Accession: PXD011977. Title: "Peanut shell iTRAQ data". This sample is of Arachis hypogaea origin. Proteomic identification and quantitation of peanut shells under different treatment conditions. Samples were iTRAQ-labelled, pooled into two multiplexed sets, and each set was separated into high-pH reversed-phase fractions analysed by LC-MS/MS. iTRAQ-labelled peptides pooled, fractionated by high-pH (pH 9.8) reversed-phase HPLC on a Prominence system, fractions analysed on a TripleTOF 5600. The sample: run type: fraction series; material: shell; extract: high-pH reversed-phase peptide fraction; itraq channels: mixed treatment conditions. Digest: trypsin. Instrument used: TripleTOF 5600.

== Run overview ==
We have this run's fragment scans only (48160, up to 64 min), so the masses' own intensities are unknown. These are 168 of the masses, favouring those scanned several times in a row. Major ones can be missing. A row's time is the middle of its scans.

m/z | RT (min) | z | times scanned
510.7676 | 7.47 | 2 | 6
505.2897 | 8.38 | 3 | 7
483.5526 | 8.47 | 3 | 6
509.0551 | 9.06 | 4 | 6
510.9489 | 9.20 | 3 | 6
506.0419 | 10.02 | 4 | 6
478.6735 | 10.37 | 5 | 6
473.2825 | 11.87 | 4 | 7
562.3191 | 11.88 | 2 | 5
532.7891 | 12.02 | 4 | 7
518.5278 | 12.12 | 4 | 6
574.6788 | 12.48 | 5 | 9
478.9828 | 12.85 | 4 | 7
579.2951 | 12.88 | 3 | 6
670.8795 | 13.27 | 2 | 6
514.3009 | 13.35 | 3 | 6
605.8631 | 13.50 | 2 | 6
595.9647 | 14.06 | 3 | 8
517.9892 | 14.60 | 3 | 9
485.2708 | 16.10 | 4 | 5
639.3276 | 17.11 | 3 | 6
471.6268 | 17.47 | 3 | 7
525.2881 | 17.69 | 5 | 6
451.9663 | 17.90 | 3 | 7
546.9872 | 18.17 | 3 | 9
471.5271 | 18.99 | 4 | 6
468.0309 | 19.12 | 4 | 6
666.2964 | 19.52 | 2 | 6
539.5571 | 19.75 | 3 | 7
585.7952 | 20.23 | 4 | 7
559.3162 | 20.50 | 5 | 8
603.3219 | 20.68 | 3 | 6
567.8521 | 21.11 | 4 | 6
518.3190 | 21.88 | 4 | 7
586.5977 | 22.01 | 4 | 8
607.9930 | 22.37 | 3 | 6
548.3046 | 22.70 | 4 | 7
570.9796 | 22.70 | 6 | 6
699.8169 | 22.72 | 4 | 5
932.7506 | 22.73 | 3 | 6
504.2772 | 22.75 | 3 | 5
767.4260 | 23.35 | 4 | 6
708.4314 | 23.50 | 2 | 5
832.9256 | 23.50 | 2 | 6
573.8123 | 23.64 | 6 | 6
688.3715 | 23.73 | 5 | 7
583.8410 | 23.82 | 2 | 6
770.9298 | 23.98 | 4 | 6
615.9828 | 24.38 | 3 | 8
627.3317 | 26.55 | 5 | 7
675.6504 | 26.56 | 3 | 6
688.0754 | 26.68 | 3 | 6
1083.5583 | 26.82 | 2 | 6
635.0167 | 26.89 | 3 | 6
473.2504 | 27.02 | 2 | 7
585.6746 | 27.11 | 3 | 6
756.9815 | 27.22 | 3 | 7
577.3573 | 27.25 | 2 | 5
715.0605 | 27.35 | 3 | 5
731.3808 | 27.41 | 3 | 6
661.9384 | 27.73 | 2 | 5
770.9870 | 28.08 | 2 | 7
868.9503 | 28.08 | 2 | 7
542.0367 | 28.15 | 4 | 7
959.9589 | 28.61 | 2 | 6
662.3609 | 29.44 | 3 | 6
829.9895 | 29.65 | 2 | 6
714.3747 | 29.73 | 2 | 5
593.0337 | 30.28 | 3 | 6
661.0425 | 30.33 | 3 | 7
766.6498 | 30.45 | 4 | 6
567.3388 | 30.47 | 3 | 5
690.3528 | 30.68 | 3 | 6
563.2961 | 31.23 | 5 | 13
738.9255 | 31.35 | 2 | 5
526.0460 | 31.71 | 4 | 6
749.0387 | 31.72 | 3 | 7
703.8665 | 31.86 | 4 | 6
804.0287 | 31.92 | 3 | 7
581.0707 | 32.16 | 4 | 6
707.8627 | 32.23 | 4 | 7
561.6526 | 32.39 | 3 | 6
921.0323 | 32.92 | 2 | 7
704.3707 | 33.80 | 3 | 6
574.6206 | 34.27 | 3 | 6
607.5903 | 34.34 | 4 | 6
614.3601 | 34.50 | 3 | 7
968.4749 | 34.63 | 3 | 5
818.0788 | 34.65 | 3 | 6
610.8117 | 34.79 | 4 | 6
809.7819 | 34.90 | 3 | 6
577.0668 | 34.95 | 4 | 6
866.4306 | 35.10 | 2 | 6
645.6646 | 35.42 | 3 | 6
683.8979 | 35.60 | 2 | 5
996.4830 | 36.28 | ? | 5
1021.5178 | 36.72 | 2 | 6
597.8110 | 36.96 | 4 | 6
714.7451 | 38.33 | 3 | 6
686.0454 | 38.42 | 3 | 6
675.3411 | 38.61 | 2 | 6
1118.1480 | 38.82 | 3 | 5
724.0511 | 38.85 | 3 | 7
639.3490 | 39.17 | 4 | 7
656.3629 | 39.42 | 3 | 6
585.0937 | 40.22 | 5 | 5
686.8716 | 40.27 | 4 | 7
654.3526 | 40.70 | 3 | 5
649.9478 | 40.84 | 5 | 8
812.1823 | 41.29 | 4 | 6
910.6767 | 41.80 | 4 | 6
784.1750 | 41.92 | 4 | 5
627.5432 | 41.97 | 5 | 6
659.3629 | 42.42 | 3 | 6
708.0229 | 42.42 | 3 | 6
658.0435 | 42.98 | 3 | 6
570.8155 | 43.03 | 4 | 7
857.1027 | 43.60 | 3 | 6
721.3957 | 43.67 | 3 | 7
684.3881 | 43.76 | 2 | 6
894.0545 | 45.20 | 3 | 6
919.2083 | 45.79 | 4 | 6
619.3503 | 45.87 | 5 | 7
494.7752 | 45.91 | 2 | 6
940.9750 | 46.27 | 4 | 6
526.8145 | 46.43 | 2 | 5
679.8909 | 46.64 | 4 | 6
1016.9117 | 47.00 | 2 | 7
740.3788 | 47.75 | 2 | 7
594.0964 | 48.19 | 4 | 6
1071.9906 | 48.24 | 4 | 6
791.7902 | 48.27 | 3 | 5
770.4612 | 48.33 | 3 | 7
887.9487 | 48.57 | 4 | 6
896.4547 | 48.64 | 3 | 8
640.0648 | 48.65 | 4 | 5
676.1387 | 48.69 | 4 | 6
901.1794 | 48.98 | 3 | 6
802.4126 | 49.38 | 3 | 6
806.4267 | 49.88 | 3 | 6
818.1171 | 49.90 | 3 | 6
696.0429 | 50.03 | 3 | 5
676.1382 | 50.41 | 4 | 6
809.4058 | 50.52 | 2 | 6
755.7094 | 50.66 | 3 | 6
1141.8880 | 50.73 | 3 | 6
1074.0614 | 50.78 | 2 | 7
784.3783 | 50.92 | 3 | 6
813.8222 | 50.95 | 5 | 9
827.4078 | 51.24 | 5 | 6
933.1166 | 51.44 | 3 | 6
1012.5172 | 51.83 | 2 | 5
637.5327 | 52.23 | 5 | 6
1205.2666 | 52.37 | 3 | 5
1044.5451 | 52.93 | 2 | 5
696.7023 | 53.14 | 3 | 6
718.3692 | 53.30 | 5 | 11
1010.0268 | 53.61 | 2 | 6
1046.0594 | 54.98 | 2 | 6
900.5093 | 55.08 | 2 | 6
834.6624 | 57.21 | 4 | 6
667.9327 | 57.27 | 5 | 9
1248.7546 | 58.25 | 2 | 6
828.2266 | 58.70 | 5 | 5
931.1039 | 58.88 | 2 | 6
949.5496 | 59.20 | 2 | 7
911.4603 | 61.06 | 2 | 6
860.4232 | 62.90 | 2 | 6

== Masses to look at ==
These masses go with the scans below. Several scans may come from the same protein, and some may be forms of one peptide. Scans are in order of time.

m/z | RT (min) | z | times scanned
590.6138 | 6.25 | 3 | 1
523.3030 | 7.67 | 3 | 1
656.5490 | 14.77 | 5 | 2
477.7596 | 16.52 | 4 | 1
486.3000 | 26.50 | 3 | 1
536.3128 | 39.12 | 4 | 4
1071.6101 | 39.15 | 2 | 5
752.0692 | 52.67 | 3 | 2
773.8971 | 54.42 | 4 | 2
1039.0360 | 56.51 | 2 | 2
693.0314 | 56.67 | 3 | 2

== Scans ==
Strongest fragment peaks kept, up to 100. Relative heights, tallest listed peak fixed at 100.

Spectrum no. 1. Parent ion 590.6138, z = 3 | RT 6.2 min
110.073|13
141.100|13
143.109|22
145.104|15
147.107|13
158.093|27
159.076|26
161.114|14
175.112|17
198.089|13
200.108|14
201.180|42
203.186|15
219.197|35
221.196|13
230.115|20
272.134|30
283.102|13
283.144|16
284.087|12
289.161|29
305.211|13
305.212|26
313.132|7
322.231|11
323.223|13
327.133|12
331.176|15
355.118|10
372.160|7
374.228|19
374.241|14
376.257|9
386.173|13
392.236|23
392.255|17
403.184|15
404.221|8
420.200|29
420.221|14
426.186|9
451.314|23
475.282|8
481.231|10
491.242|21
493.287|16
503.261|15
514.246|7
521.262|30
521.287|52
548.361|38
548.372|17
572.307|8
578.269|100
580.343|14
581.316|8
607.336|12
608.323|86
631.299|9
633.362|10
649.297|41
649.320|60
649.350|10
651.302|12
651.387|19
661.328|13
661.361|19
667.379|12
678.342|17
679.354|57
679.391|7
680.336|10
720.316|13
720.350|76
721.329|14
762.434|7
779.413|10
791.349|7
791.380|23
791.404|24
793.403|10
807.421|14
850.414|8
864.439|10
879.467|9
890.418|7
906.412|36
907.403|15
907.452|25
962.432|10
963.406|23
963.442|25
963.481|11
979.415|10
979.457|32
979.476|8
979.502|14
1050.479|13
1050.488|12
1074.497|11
Hits: {"[iTRAQ8plex]-SESAQGDAAASAMGGR": "99%"}
Annotated peaks: 158.093 -> y1-NH3, 230.115 -> internal-AAS, 272.134 -> y3-NH3, 289.161 -> y3, 305.212 -> whole tag, 420.200 -> y4, 491.242 -> y5, 493.287 -> a2, 521.287 -> b2, 578.269 -> y6, 608.323 -> b3, 631.299 -> y7-H2O, 649.320 -> y7, 679.354 -> b4, 720.350 -> y8, 791.380 -> y9, 807.421 -> b5, 864.439 -> b6, 906.412 -> y10, 962.432 -> b7-NH3, 963.442 -> y11, 979.457 -> b7, 1050.488 -> b8

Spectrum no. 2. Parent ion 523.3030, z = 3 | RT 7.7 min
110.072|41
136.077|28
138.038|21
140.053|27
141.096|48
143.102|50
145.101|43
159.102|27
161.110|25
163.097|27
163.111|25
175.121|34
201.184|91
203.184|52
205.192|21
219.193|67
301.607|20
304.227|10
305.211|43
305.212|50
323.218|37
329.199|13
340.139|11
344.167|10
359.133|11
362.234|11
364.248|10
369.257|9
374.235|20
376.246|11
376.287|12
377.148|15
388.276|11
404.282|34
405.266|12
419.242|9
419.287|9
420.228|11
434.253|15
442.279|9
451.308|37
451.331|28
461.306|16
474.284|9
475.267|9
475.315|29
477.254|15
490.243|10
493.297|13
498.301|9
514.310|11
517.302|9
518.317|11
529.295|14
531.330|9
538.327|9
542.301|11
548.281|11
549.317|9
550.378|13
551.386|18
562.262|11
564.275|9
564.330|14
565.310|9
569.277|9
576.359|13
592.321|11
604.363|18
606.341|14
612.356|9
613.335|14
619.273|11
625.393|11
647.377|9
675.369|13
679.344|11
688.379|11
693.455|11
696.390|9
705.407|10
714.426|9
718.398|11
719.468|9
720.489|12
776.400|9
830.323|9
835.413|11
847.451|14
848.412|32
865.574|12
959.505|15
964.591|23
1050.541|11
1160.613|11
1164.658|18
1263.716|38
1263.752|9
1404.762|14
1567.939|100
Hits: none found

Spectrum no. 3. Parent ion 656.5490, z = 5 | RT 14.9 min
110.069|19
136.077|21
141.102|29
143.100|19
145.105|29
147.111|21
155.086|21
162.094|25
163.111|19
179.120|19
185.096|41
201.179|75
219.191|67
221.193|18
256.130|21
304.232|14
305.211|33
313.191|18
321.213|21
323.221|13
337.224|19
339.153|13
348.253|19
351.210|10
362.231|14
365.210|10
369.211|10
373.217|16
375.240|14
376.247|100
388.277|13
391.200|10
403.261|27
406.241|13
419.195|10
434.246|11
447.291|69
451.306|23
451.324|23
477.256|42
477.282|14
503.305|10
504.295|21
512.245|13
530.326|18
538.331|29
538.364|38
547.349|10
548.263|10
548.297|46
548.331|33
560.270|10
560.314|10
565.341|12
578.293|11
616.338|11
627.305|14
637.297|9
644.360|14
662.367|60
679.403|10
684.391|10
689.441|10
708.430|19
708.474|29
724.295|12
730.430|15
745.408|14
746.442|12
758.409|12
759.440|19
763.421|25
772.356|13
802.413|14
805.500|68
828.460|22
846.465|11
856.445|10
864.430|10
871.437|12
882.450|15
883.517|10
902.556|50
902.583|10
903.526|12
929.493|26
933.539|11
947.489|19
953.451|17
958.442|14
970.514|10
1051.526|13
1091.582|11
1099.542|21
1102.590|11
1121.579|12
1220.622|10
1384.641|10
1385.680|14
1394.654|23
Hits: {"[iTRAQ8plex]-AATNTTTPASYPRPSPPSTSSPPGISK[iTRAQ8plex]": "90%"}
Annotated peaks: 136.077 -> imm. Y, 256.130 -> internal-PAS, 305.211 -> whole tag, 348.253 -> a1, 351.210 -> internal-PRP, 376.247 -> b1, 403.261 -> y5(2+), 447.291 -> b2, 451.324 -> y1, 530.326 -> b3-H2O, 548.331 -> b3, 644.360 -> b4-H2O, 662.367 -> b4, 745.408 -> b5-H2O, 763.421 -> b5, 805.500 -> y5, 846.465 -> b6-H2O, 902.556 -> y6, 947.489 -> b7-H2O, 1051.526 -> b18(2+), 1220.622 -> b10

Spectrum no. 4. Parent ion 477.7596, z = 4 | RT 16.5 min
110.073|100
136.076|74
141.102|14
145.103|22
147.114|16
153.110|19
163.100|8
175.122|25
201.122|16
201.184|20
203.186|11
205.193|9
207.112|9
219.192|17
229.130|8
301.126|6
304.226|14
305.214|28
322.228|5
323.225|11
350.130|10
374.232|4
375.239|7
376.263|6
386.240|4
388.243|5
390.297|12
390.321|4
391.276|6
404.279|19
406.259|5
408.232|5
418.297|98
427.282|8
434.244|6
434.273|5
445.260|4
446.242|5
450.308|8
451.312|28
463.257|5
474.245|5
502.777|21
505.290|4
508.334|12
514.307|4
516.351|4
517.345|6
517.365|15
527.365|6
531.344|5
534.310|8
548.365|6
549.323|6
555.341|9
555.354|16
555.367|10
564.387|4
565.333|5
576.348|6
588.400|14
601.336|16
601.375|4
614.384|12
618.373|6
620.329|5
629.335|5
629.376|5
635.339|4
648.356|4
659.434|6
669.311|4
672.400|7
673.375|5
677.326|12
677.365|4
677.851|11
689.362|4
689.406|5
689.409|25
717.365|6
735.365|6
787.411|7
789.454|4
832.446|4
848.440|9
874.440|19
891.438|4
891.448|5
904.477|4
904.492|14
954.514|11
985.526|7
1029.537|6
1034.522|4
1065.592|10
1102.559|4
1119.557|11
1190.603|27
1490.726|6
Hits: {"[iTRAQ8plex]-LHYADLSDASSLRR": "99%"}
Annotated peaks: 110.073 -> imm. H, 136.076 -> imm. Y, 175.122 -> y1, 201.122 -> internal-LS, 305.214 -> whole tag, 390.297 -> a1, 418.297 -> b1, 427.282 -> y3-NH3, 446.242 -> y8(2+), 502.777 -> y9(2+), 514.307 -> y4-NH3, 527.365 -> a2, 531.344 -> y4, 555.354 -> b2, 601.336 -> y5-NH3, 618.373 -> y5, 689.362 -> b10(2+), 689.406 -> y6, 787.411 -> y7-NH3, 789.454 -> b4, 874.440 -> y8-NH3, 891.448 -> y8, 904.477 -> b5, 954.514 -> precursor(2+), 1102.559 -> y10-NH3, 1119.557 -> y10, 1190.603 -> y11, 1490.726 -> y13

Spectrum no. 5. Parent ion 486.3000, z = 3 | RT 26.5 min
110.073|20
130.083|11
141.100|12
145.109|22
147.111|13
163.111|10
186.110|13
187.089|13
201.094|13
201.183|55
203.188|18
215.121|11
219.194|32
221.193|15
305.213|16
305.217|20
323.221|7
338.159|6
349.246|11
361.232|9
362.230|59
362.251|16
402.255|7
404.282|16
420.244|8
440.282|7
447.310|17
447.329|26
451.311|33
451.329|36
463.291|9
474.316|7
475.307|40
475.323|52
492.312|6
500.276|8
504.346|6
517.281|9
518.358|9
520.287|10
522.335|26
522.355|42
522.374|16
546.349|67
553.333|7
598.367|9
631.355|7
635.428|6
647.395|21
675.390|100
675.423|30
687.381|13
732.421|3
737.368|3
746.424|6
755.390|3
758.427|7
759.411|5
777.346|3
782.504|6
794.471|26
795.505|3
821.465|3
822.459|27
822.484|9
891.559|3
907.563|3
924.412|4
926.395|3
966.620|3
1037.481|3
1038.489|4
Hits: {"[iTRAQ8plex]-GLAEFIAK[iTRAQ8plex]": "99%"}
Annotated peaks: 362.230 -> b1, 447.329 -> a2, 451.311 -> y1, 475.323 -> b2, 518.358 -> a3, 522.355 -> y2, 546.349 -> b3, 635.428 -> y3, 647.395 -> a4, 675.390 -> b4, 782.504 -> y4, 822.459 -> b5

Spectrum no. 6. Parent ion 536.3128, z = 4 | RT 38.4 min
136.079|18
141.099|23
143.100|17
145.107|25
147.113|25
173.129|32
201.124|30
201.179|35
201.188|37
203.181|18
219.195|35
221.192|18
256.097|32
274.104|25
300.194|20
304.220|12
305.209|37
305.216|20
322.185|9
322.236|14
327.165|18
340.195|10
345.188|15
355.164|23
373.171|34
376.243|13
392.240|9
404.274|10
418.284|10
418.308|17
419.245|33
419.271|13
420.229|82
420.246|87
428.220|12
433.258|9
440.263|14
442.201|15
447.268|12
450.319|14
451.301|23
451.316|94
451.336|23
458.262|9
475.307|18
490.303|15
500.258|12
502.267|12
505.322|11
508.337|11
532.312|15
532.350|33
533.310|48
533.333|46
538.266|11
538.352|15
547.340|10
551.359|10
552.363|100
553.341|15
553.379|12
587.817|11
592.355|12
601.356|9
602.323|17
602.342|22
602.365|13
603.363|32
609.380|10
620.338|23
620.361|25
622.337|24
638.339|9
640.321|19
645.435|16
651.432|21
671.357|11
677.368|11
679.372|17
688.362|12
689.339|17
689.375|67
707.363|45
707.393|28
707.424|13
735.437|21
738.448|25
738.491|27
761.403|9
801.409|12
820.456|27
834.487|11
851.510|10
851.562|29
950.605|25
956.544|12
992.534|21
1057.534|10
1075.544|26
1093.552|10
Hits: {"[iTRAQ8plex]-DLSSIGDTVVISVTK[iTRAQ8plex]": "99%"}
Annotated peaks: 274.104 -> internal-GDT, 300.194 -> internal-TVV, 305.216 -> whole tag, 373.171 -> internal-SIGD, 392.240 -> a1, 420.246 -> b1, 451.316 -> y1, 505.322 -> a2, 533.333 -> b2, 552.363 -> y2, 592.355 -> a3, 602.342 -> b3-H2O, 620.361 -> b3, 651.432 -> y3, 689.375 -> b4-H2O, 707.393 -> b4, 820.456 -> b5, 851.562 -> y5, 950.605 -> y6, 992.534 -> b7, 1075.544 -> b8-H2O, 1093.552 -> b8

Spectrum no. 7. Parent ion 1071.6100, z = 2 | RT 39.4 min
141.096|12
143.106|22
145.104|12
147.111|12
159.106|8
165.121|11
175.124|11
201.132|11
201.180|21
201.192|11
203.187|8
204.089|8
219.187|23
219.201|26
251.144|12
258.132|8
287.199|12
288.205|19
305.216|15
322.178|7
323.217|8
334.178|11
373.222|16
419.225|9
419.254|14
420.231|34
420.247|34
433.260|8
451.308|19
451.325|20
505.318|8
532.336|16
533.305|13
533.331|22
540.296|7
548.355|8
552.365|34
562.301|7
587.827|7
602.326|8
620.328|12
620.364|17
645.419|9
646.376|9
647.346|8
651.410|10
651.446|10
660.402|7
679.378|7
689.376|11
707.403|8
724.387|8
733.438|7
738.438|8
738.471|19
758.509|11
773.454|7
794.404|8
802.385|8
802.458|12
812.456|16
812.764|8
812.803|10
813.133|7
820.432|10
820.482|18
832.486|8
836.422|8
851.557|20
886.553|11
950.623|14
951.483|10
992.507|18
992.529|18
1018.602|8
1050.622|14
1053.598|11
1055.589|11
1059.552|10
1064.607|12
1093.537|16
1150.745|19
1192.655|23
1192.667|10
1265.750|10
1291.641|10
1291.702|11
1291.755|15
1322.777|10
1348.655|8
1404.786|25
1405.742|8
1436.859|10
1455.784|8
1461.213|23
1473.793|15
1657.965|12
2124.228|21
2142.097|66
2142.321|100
The same neutral mass as scan 6, at another charge. The peaks in common include scan 6's b3, b4, b7, y1, y2, y3, y5 and y6.
Hits: {"[iTRAQ8plex]-DLSSIGDTVVISVTK[iTRAQ8plex]": "99%"}
Annotated peaks: 305.216 -> whole tag, 420.247 -> b1, 451.325 -> y1, 533.331 -> b2, 552.365 -> y2, 620.364 -> b3, 651.446 -> y3, 689.376 -> b4-H2O, 707.403 -> b4, 738.471 -> y4, 802.458 -> b5-H2O, 820.482 -> b5, 851.557 -> y5, 950.623 -> y6, 992.529 -> b7, 1150.745 -> y8, 1192.655 -> b9, 1265.750 -> y9, 1291.702 -> b10, 1322.777 -> y10, 1404.786 -> b11, 1473.793 -> b12-H2O

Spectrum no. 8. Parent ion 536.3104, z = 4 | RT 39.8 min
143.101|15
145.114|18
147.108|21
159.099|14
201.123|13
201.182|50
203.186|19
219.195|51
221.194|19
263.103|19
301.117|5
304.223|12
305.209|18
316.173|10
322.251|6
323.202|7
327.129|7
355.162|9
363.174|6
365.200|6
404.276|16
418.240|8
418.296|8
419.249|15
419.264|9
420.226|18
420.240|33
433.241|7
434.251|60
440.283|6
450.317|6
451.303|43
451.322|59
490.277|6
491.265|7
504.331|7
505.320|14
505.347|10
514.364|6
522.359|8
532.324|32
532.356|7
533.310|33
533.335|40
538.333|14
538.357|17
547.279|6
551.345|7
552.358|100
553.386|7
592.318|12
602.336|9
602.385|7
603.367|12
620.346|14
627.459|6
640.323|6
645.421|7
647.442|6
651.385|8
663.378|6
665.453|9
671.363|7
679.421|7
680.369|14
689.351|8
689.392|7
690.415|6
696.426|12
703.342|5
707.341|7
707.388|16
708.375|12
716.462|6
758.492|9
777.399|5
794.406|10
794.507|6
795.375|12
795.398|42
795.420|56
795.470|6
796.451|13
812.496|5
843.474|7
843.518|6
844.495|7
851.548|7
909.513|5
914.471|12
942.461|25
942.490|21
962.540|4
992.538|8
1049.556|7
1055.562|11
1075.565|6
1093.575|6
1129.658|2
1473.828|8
The same neutral mass as scan 7, in a different charge state and at about the same time. Recurring here: that scan's b1, b4, b7, y1, y2 and y5.
Hits: {"[iTRAQ8plex]-DLSSIGDTVVISVTK[iTRAQ8plex]": "99%"}
Annotated peaks: 420.240 -> b1, 451.322 -> y1, 505.320 -> a2, 552.358 -> y2, 602.336 -> b3-H2O, 620.346 -> b3, 707.388 -> b4, 796.451 -> y13-H2O(2+), 851.548 -> y5, 992.538 -> b7, 1075.565 -> b8-H2O, 1093.575 -> b8, 1473.828 -> b12-H2O

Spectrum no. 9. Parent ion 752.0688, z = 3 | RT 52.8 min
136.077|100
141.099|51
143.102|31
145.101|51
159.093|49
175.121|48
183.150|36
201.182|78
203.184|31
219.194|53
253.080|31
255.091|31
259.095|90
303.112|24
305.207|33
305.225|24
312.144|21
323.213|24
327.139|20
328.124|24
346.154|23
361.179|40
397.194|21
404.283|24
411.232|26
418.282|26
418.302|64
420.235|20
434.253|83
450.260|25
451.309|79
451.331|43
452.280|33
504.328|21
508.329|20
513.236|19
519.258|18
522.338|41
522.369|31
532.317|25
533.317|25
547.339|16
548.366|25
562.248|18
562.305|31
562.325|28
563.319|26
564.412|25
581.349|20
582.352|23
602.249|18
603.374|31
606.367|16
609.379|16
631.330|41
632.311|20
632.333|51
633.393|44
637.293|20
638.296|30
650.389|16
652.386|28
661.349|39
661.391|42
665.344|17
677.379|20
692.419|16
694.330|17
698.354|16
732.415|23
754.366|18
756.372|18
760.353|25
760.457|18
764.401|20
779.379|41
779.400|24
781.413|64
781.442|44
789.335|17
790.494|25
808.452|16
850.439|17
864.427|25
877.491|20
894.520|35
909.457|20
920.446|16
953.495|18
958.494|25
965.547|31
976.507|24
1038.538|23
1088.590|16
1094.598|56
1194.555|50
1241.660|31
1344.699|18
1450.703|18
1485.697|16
Hits: {"[iTRAQ8plex]-LYAEIAEFYAEQAK[iTRAQ8plex]": "99%"}
Annotated peaks: 136.077 -> imm. Y, 305.207 -> whole tag, 418.302 -> b1, 451.309 -> y1, 581.349 -> b2, 633.393 -> y3-NH3, 652.386 -> b3, 781.442 -> b4, 894.520 -> b5, 965.547 -> b6, 1094.598 -> b7, 1241.660 -> b8

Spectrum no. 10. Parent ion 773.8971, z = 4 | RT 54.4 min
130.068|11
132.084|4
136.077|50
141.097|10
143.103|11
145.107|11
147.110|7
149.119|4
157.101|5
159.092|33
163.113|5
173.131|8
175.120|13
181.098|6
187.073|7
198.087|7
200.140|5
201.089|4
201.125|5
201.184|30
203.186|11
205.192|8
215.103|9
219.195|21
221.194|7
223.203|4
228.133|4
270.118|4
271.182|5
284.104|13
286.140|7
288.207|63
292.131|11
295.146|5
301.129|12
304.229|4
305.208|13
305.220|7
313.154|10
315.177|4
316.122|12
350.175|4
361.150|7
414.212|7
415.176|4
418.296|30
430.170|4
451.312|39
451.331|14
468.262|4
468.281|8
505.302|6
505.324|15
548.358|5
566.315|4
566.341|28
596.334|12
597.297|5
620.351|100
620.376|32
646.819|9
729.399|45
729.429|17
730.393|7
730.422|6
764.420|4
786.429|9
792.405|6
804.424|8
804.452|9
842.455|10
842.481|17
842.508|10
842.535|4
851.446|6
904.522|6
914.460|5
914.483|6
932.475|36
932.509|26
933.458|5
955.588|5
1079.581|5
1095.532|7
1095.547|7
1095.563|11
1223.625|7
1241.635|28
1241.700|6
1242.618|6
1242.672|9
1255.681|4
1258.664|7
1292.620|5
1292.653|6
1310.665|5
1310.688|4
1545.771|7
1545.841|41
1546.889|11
Hits: {"[iTRAQ8plex]-LSDPSQYQSIVDAEWNIIYDK[iTRAQ8plex]": "99%"}
Annotated peaks: 136.077 -> imm. Y, 159.092 -> imm. W, 286.140 -> internal-VDA, 414.212 -> internal-WNI, 418.296 -> b1, 430.170 -> internal-EWN, 451.312 -> y1, 505.324 -> b2, 566.341 -> y2, 620.351 -> b3, 729.399 -> y3, 786.429 -> b5-H2O, 804.452 -> b5, 842.481 -> y4, 914.483 -> b6-H2O, 932.509 -> b6, 955.588 -> y5, 1095.563 -> b7, 1223.625 -> b8, 1255.681 -> y7, 1292.653 -> b9-H2O, 1310.665 -> b9

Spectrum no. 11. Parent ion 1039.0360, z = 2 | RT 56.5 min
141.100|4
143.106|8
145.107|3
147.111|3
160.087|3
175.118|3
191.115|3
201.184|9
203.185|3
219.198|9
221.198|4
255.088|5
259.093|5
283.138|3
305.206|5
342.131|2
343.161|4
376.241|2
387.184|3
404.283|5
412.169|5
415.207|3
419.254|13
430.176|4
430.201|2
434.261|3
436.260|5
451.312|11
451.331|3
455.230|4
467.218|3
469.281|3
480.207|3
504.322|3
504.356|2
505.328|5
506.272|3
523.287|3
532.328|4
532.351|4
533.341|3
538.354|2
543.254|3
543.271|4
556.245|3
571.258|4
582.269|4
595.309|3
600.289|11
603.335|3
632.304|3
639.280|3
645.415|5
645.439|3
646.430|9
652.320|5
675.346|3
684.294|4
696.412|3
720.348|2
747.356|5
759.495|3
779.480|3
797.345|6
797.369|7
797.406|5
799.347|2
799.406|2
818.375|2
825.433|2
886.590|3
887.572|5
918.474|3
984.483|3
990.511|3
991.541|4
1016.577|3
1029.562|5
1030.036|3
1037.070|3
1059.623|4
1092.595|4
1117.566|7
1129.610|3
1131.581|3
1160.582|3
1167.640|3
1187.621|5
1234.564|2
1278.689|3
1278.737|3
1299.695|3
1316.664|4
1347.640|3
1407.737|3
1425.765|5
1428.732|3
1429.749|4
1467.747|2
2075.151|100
Hits: {"[iTRAQ8plex]-MSEFSVTSLALTSMLR": "90%"}
Annotated peaks: 175.118 -> y1, 436.260 -> b1, 506.272 -> y4, 523.287 -> b2, 652.320 -> b3, 799.406 -> b4, 991.541 -> y9, 1030.036 -> precursor-H2O(2+), 1092.595 -> y10, 1278.689 -> y12, 1407.737 -> y13-H2O, 1425.765 -> y13

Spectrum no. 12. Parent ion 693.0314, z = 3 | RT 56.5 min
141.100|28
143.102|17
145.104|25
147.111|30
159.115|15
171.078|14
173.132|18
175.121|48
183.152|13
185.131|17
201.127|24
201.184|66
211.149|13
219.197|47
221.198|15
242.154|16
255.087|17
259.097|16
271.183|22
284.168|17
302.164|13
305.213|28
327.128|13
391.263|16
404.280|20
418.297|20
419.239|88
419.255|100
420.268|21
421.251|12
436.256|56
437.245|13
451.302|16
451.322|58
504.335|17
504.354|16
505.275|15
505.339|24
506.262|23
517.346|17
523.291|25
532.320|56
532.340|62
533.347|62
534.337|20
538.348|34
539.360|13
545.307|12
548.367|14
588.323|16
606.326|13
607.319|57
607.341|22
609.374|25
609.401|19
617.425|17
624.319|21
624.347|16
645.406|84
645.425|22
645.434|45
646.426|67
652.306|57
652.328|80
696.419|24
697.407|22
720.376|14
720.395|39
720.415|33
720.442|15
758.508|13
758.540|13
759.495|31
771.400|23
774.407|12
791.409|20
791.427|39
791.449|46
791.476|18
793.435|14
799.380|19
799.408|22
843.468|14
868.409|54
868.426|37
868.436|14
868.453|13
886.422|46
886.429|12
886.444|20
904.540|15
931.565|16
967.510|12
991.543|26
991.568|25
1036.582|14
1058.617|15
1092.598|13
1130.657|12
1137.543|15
Same neutral mass as scan 11, in a different charge state and at about the same time. Recurring here: that scan's b1, b2, b3, b4, y1 and y10.
Hits: {"[iTRAQ8plex]-MSEFSVTSLALTSMLR": "99%"}
Annotated peaks: 175.121 -> y1, 271.183 -> y2-NH3, 305.213 -> whole tag, 419.239 -> y3, 436.256 -> b1, 505.275 -> b2-H2O, 523.291 -> b2, 607.319 -> y5, 624.347 -> a3, 652.328 -> b3, 720.415 -> y6, 774.407 -> y7-NH3, 791.449 -> y7, 799.408 -> b4, 868.426 -> b5-H2O, 886.429 -> b5, 904.540 -> y8, 967.510 -> b6-H2O, 991.568 -> y9, 1092.598 -> y10

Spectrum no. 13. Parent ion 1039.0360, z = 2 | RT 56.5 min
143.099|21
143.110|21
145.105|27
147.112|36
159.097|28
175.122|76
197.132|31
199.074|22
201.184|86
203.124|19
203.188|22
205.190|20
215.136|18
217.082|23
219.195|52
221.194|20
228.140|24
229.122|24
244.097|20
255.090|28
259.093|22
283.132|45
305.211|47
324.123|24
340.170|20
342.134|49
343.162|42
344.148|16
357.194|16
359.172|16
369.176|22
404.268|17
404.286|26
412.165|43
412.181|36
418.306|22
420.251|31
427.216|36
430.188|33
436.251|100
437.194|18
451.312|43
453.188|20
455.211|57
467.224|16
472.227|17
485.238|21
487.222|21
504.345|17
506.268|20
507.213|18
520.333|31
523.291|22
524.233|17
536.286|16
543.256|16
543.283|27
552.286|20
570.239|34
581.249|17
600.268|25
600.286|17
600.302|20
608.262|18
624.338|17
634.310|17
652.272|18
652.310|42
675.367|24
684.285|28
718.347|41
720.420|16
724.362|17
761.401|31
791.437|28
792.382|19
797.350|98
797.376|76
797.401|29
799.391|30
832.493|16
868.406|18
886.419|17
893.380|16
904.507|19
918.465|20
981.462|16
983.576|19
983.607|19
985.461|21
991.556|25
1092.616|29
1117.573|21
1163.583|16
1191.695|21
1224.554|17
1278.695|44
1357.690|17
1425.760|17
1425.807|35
The same precursor as scan 11 and at about the same time. The peaks in common include scan 11's b2, b4, y1, y4, y9, y10, y12 and y13.
Hits: {"[iTRAQ8plex]-MSEFSVTSLALTSMLR": "99%"}
Annotated peaks: 175.122 -> y1, 305.211 -> whole tag, 436.251 -> b1, 506.268 -> y4, 523.291 -> b2, 624.338 -> a3, 634.310 -> b3-H2O, 720.420 -> y6, 791.437 -> y7, 799.391 -> b4, 868.406 -> b5-H2O, 886.419 -> b5, 904.507 -> y8, 991.556 -> y9, 1092.616 -> y10, 1191.695 -> y11, 1278.695 -> y12, 1357.690 -> b10, 1425.760 -> y13

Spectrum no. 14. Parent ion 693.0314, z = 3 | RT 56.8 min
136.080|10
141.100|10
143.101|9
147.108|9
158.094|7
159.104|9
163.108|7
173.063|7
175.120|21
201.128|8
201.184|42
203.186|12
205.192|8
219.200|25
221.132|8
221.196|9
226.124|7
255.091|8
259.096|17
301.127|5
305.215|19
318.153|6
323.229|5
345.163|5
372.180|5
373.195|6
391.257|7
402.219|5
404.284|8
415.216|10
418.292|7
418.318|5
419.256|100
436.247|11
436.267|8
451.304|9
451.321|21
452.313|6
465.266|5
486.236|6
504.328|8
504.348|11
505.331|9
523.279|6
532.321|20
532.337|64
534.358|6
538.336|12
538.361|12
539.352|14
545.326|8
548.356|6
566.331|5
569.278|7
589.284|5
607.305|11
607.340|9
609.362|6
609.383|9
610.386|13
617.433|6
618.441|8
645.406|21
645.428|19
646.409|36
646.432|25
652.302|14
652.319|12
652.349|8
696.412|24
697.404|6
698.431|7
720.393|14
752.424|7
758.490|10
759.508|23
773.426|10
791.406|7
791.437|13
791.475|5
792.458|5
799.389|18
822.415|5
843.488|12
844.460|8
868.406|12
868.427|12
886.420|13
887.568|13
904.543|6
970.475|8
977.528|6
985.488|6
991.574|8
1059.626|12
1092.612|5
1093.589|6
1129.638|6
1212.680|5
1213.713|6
The same precursor as scan 12 and at about the same time. The peaks in common include that scan's b2, b3, b5, y1, y7, y8, y9 and y10.
Hits: {"[iTRAQ8plex]-MSEFSVTSLALTSMLR": "90%"}
Annotated peaks: 158.094 -> y1-NH3, 175.120 -> y1, 402.219 -> y3-NH3, 436.247 -> b1, 523.279 -> b2, 652.319 -> b3, 720.393 -> y6, 773.426 -> y7-H2O, 791.437 -> y7, 799.389 -> b4, 868.427 -> b5-H2O, 886.420 -> b5, 904.543 -> y8, 985.488 -> b6, 991.574 -> y9, 1092.612 -> y10

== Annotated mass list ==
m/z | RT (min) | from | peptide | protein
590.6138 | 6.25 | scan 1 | [iTRAQ8plex]-SESAQGDAAASAMGGR | 3-hydroxy-3-methylglutaryl coenzyme A reductase (A0A445C4E1)
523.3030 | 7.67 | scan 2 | not assigned | -
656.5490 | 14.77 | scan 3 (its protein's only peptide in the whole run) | [iTRAQ8plex]-AATNTTTPASYPRPSPPSTSSPPGISK[iTRAQ8plex] | NADH:ubiquinone oxidoreductase-like 20kDa subunit domain-containing protein (A0A444YVR7) (rests on one peptide)
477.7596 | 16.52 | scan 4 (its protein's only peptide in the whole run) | [iTRAQ8plex]-LHYADLSDASSLRR | GDP-mannose 4,6-dehydratase (A0A444WR57) (rests on one peptide)
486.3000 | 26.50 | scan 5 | [iTRAQ8plex]-GLAEFIAK[iTRAQ8plex] | Glabrous enhancer-binding protein-like DBD domain-containing protein (A0A445CTY4)
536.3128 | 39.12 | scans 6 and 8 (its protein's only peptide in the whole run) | [iTRAQ8plex]-DLSSIGDTVVISVTK[iTRAQ8plex] | DNA sliding clamp PCNA (A0A445CLH1) (rests on one peptide)
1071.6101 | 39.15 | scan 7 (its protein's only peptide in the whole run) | [iTRAQ8plex]-DLSSIGDTVVISVTK[iTRAQ8plex] | DNA sliding clamp PCNA (A0A445CLH1) (rests on one peptide)
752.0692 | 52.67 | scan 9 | [iTRAQ8plex]-LYAEIAEFYAEQAK[iTRAQ8plex] | Glabrous enhancer-binding protein-like DBD domain-containing protein (A0A445CTY4)
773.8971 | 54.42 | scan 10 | [iTRAQ8plex]-LSDPSQYQSIVDAEWNIIYDK[iTRAQ8plex] | 3-hydroxy-3-methylglutaryl coenzyme A reductase (A0A445C4E1)
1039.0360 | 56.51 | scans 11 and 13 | [iTRAQ8plex]-MSEFSVTSLALTSMLR | a variant or close relative of Glabrous enhancer-binding protein-like DBD domain-containing protein (A0A445CTY4)
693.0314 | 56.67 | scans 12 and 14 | [iTRAQ8plex]-MSEFSVTSLALTSMLR | a variant or close relative of Glabrous enhancer-binding protein-like DBD domain-containing protein (A0A445CTY4)

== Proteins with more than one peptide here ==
- Scans 1 and 10: 2 peptides of 3-hydroxy-3-methylglutaryl coenzyme A reductase (Ahy_A07g031576, A0A445C4E1). These scans cover residues 892-912 and 1163-1178 of its 1195 residues.
- Scans 5, 9, 11, 12, 13 and 14: 3 peptides of Glabrous enhancer-binding protein-like DBD domain-containing protein (Ahy_A06g029584, A0A445CTY4) or of its close relatives.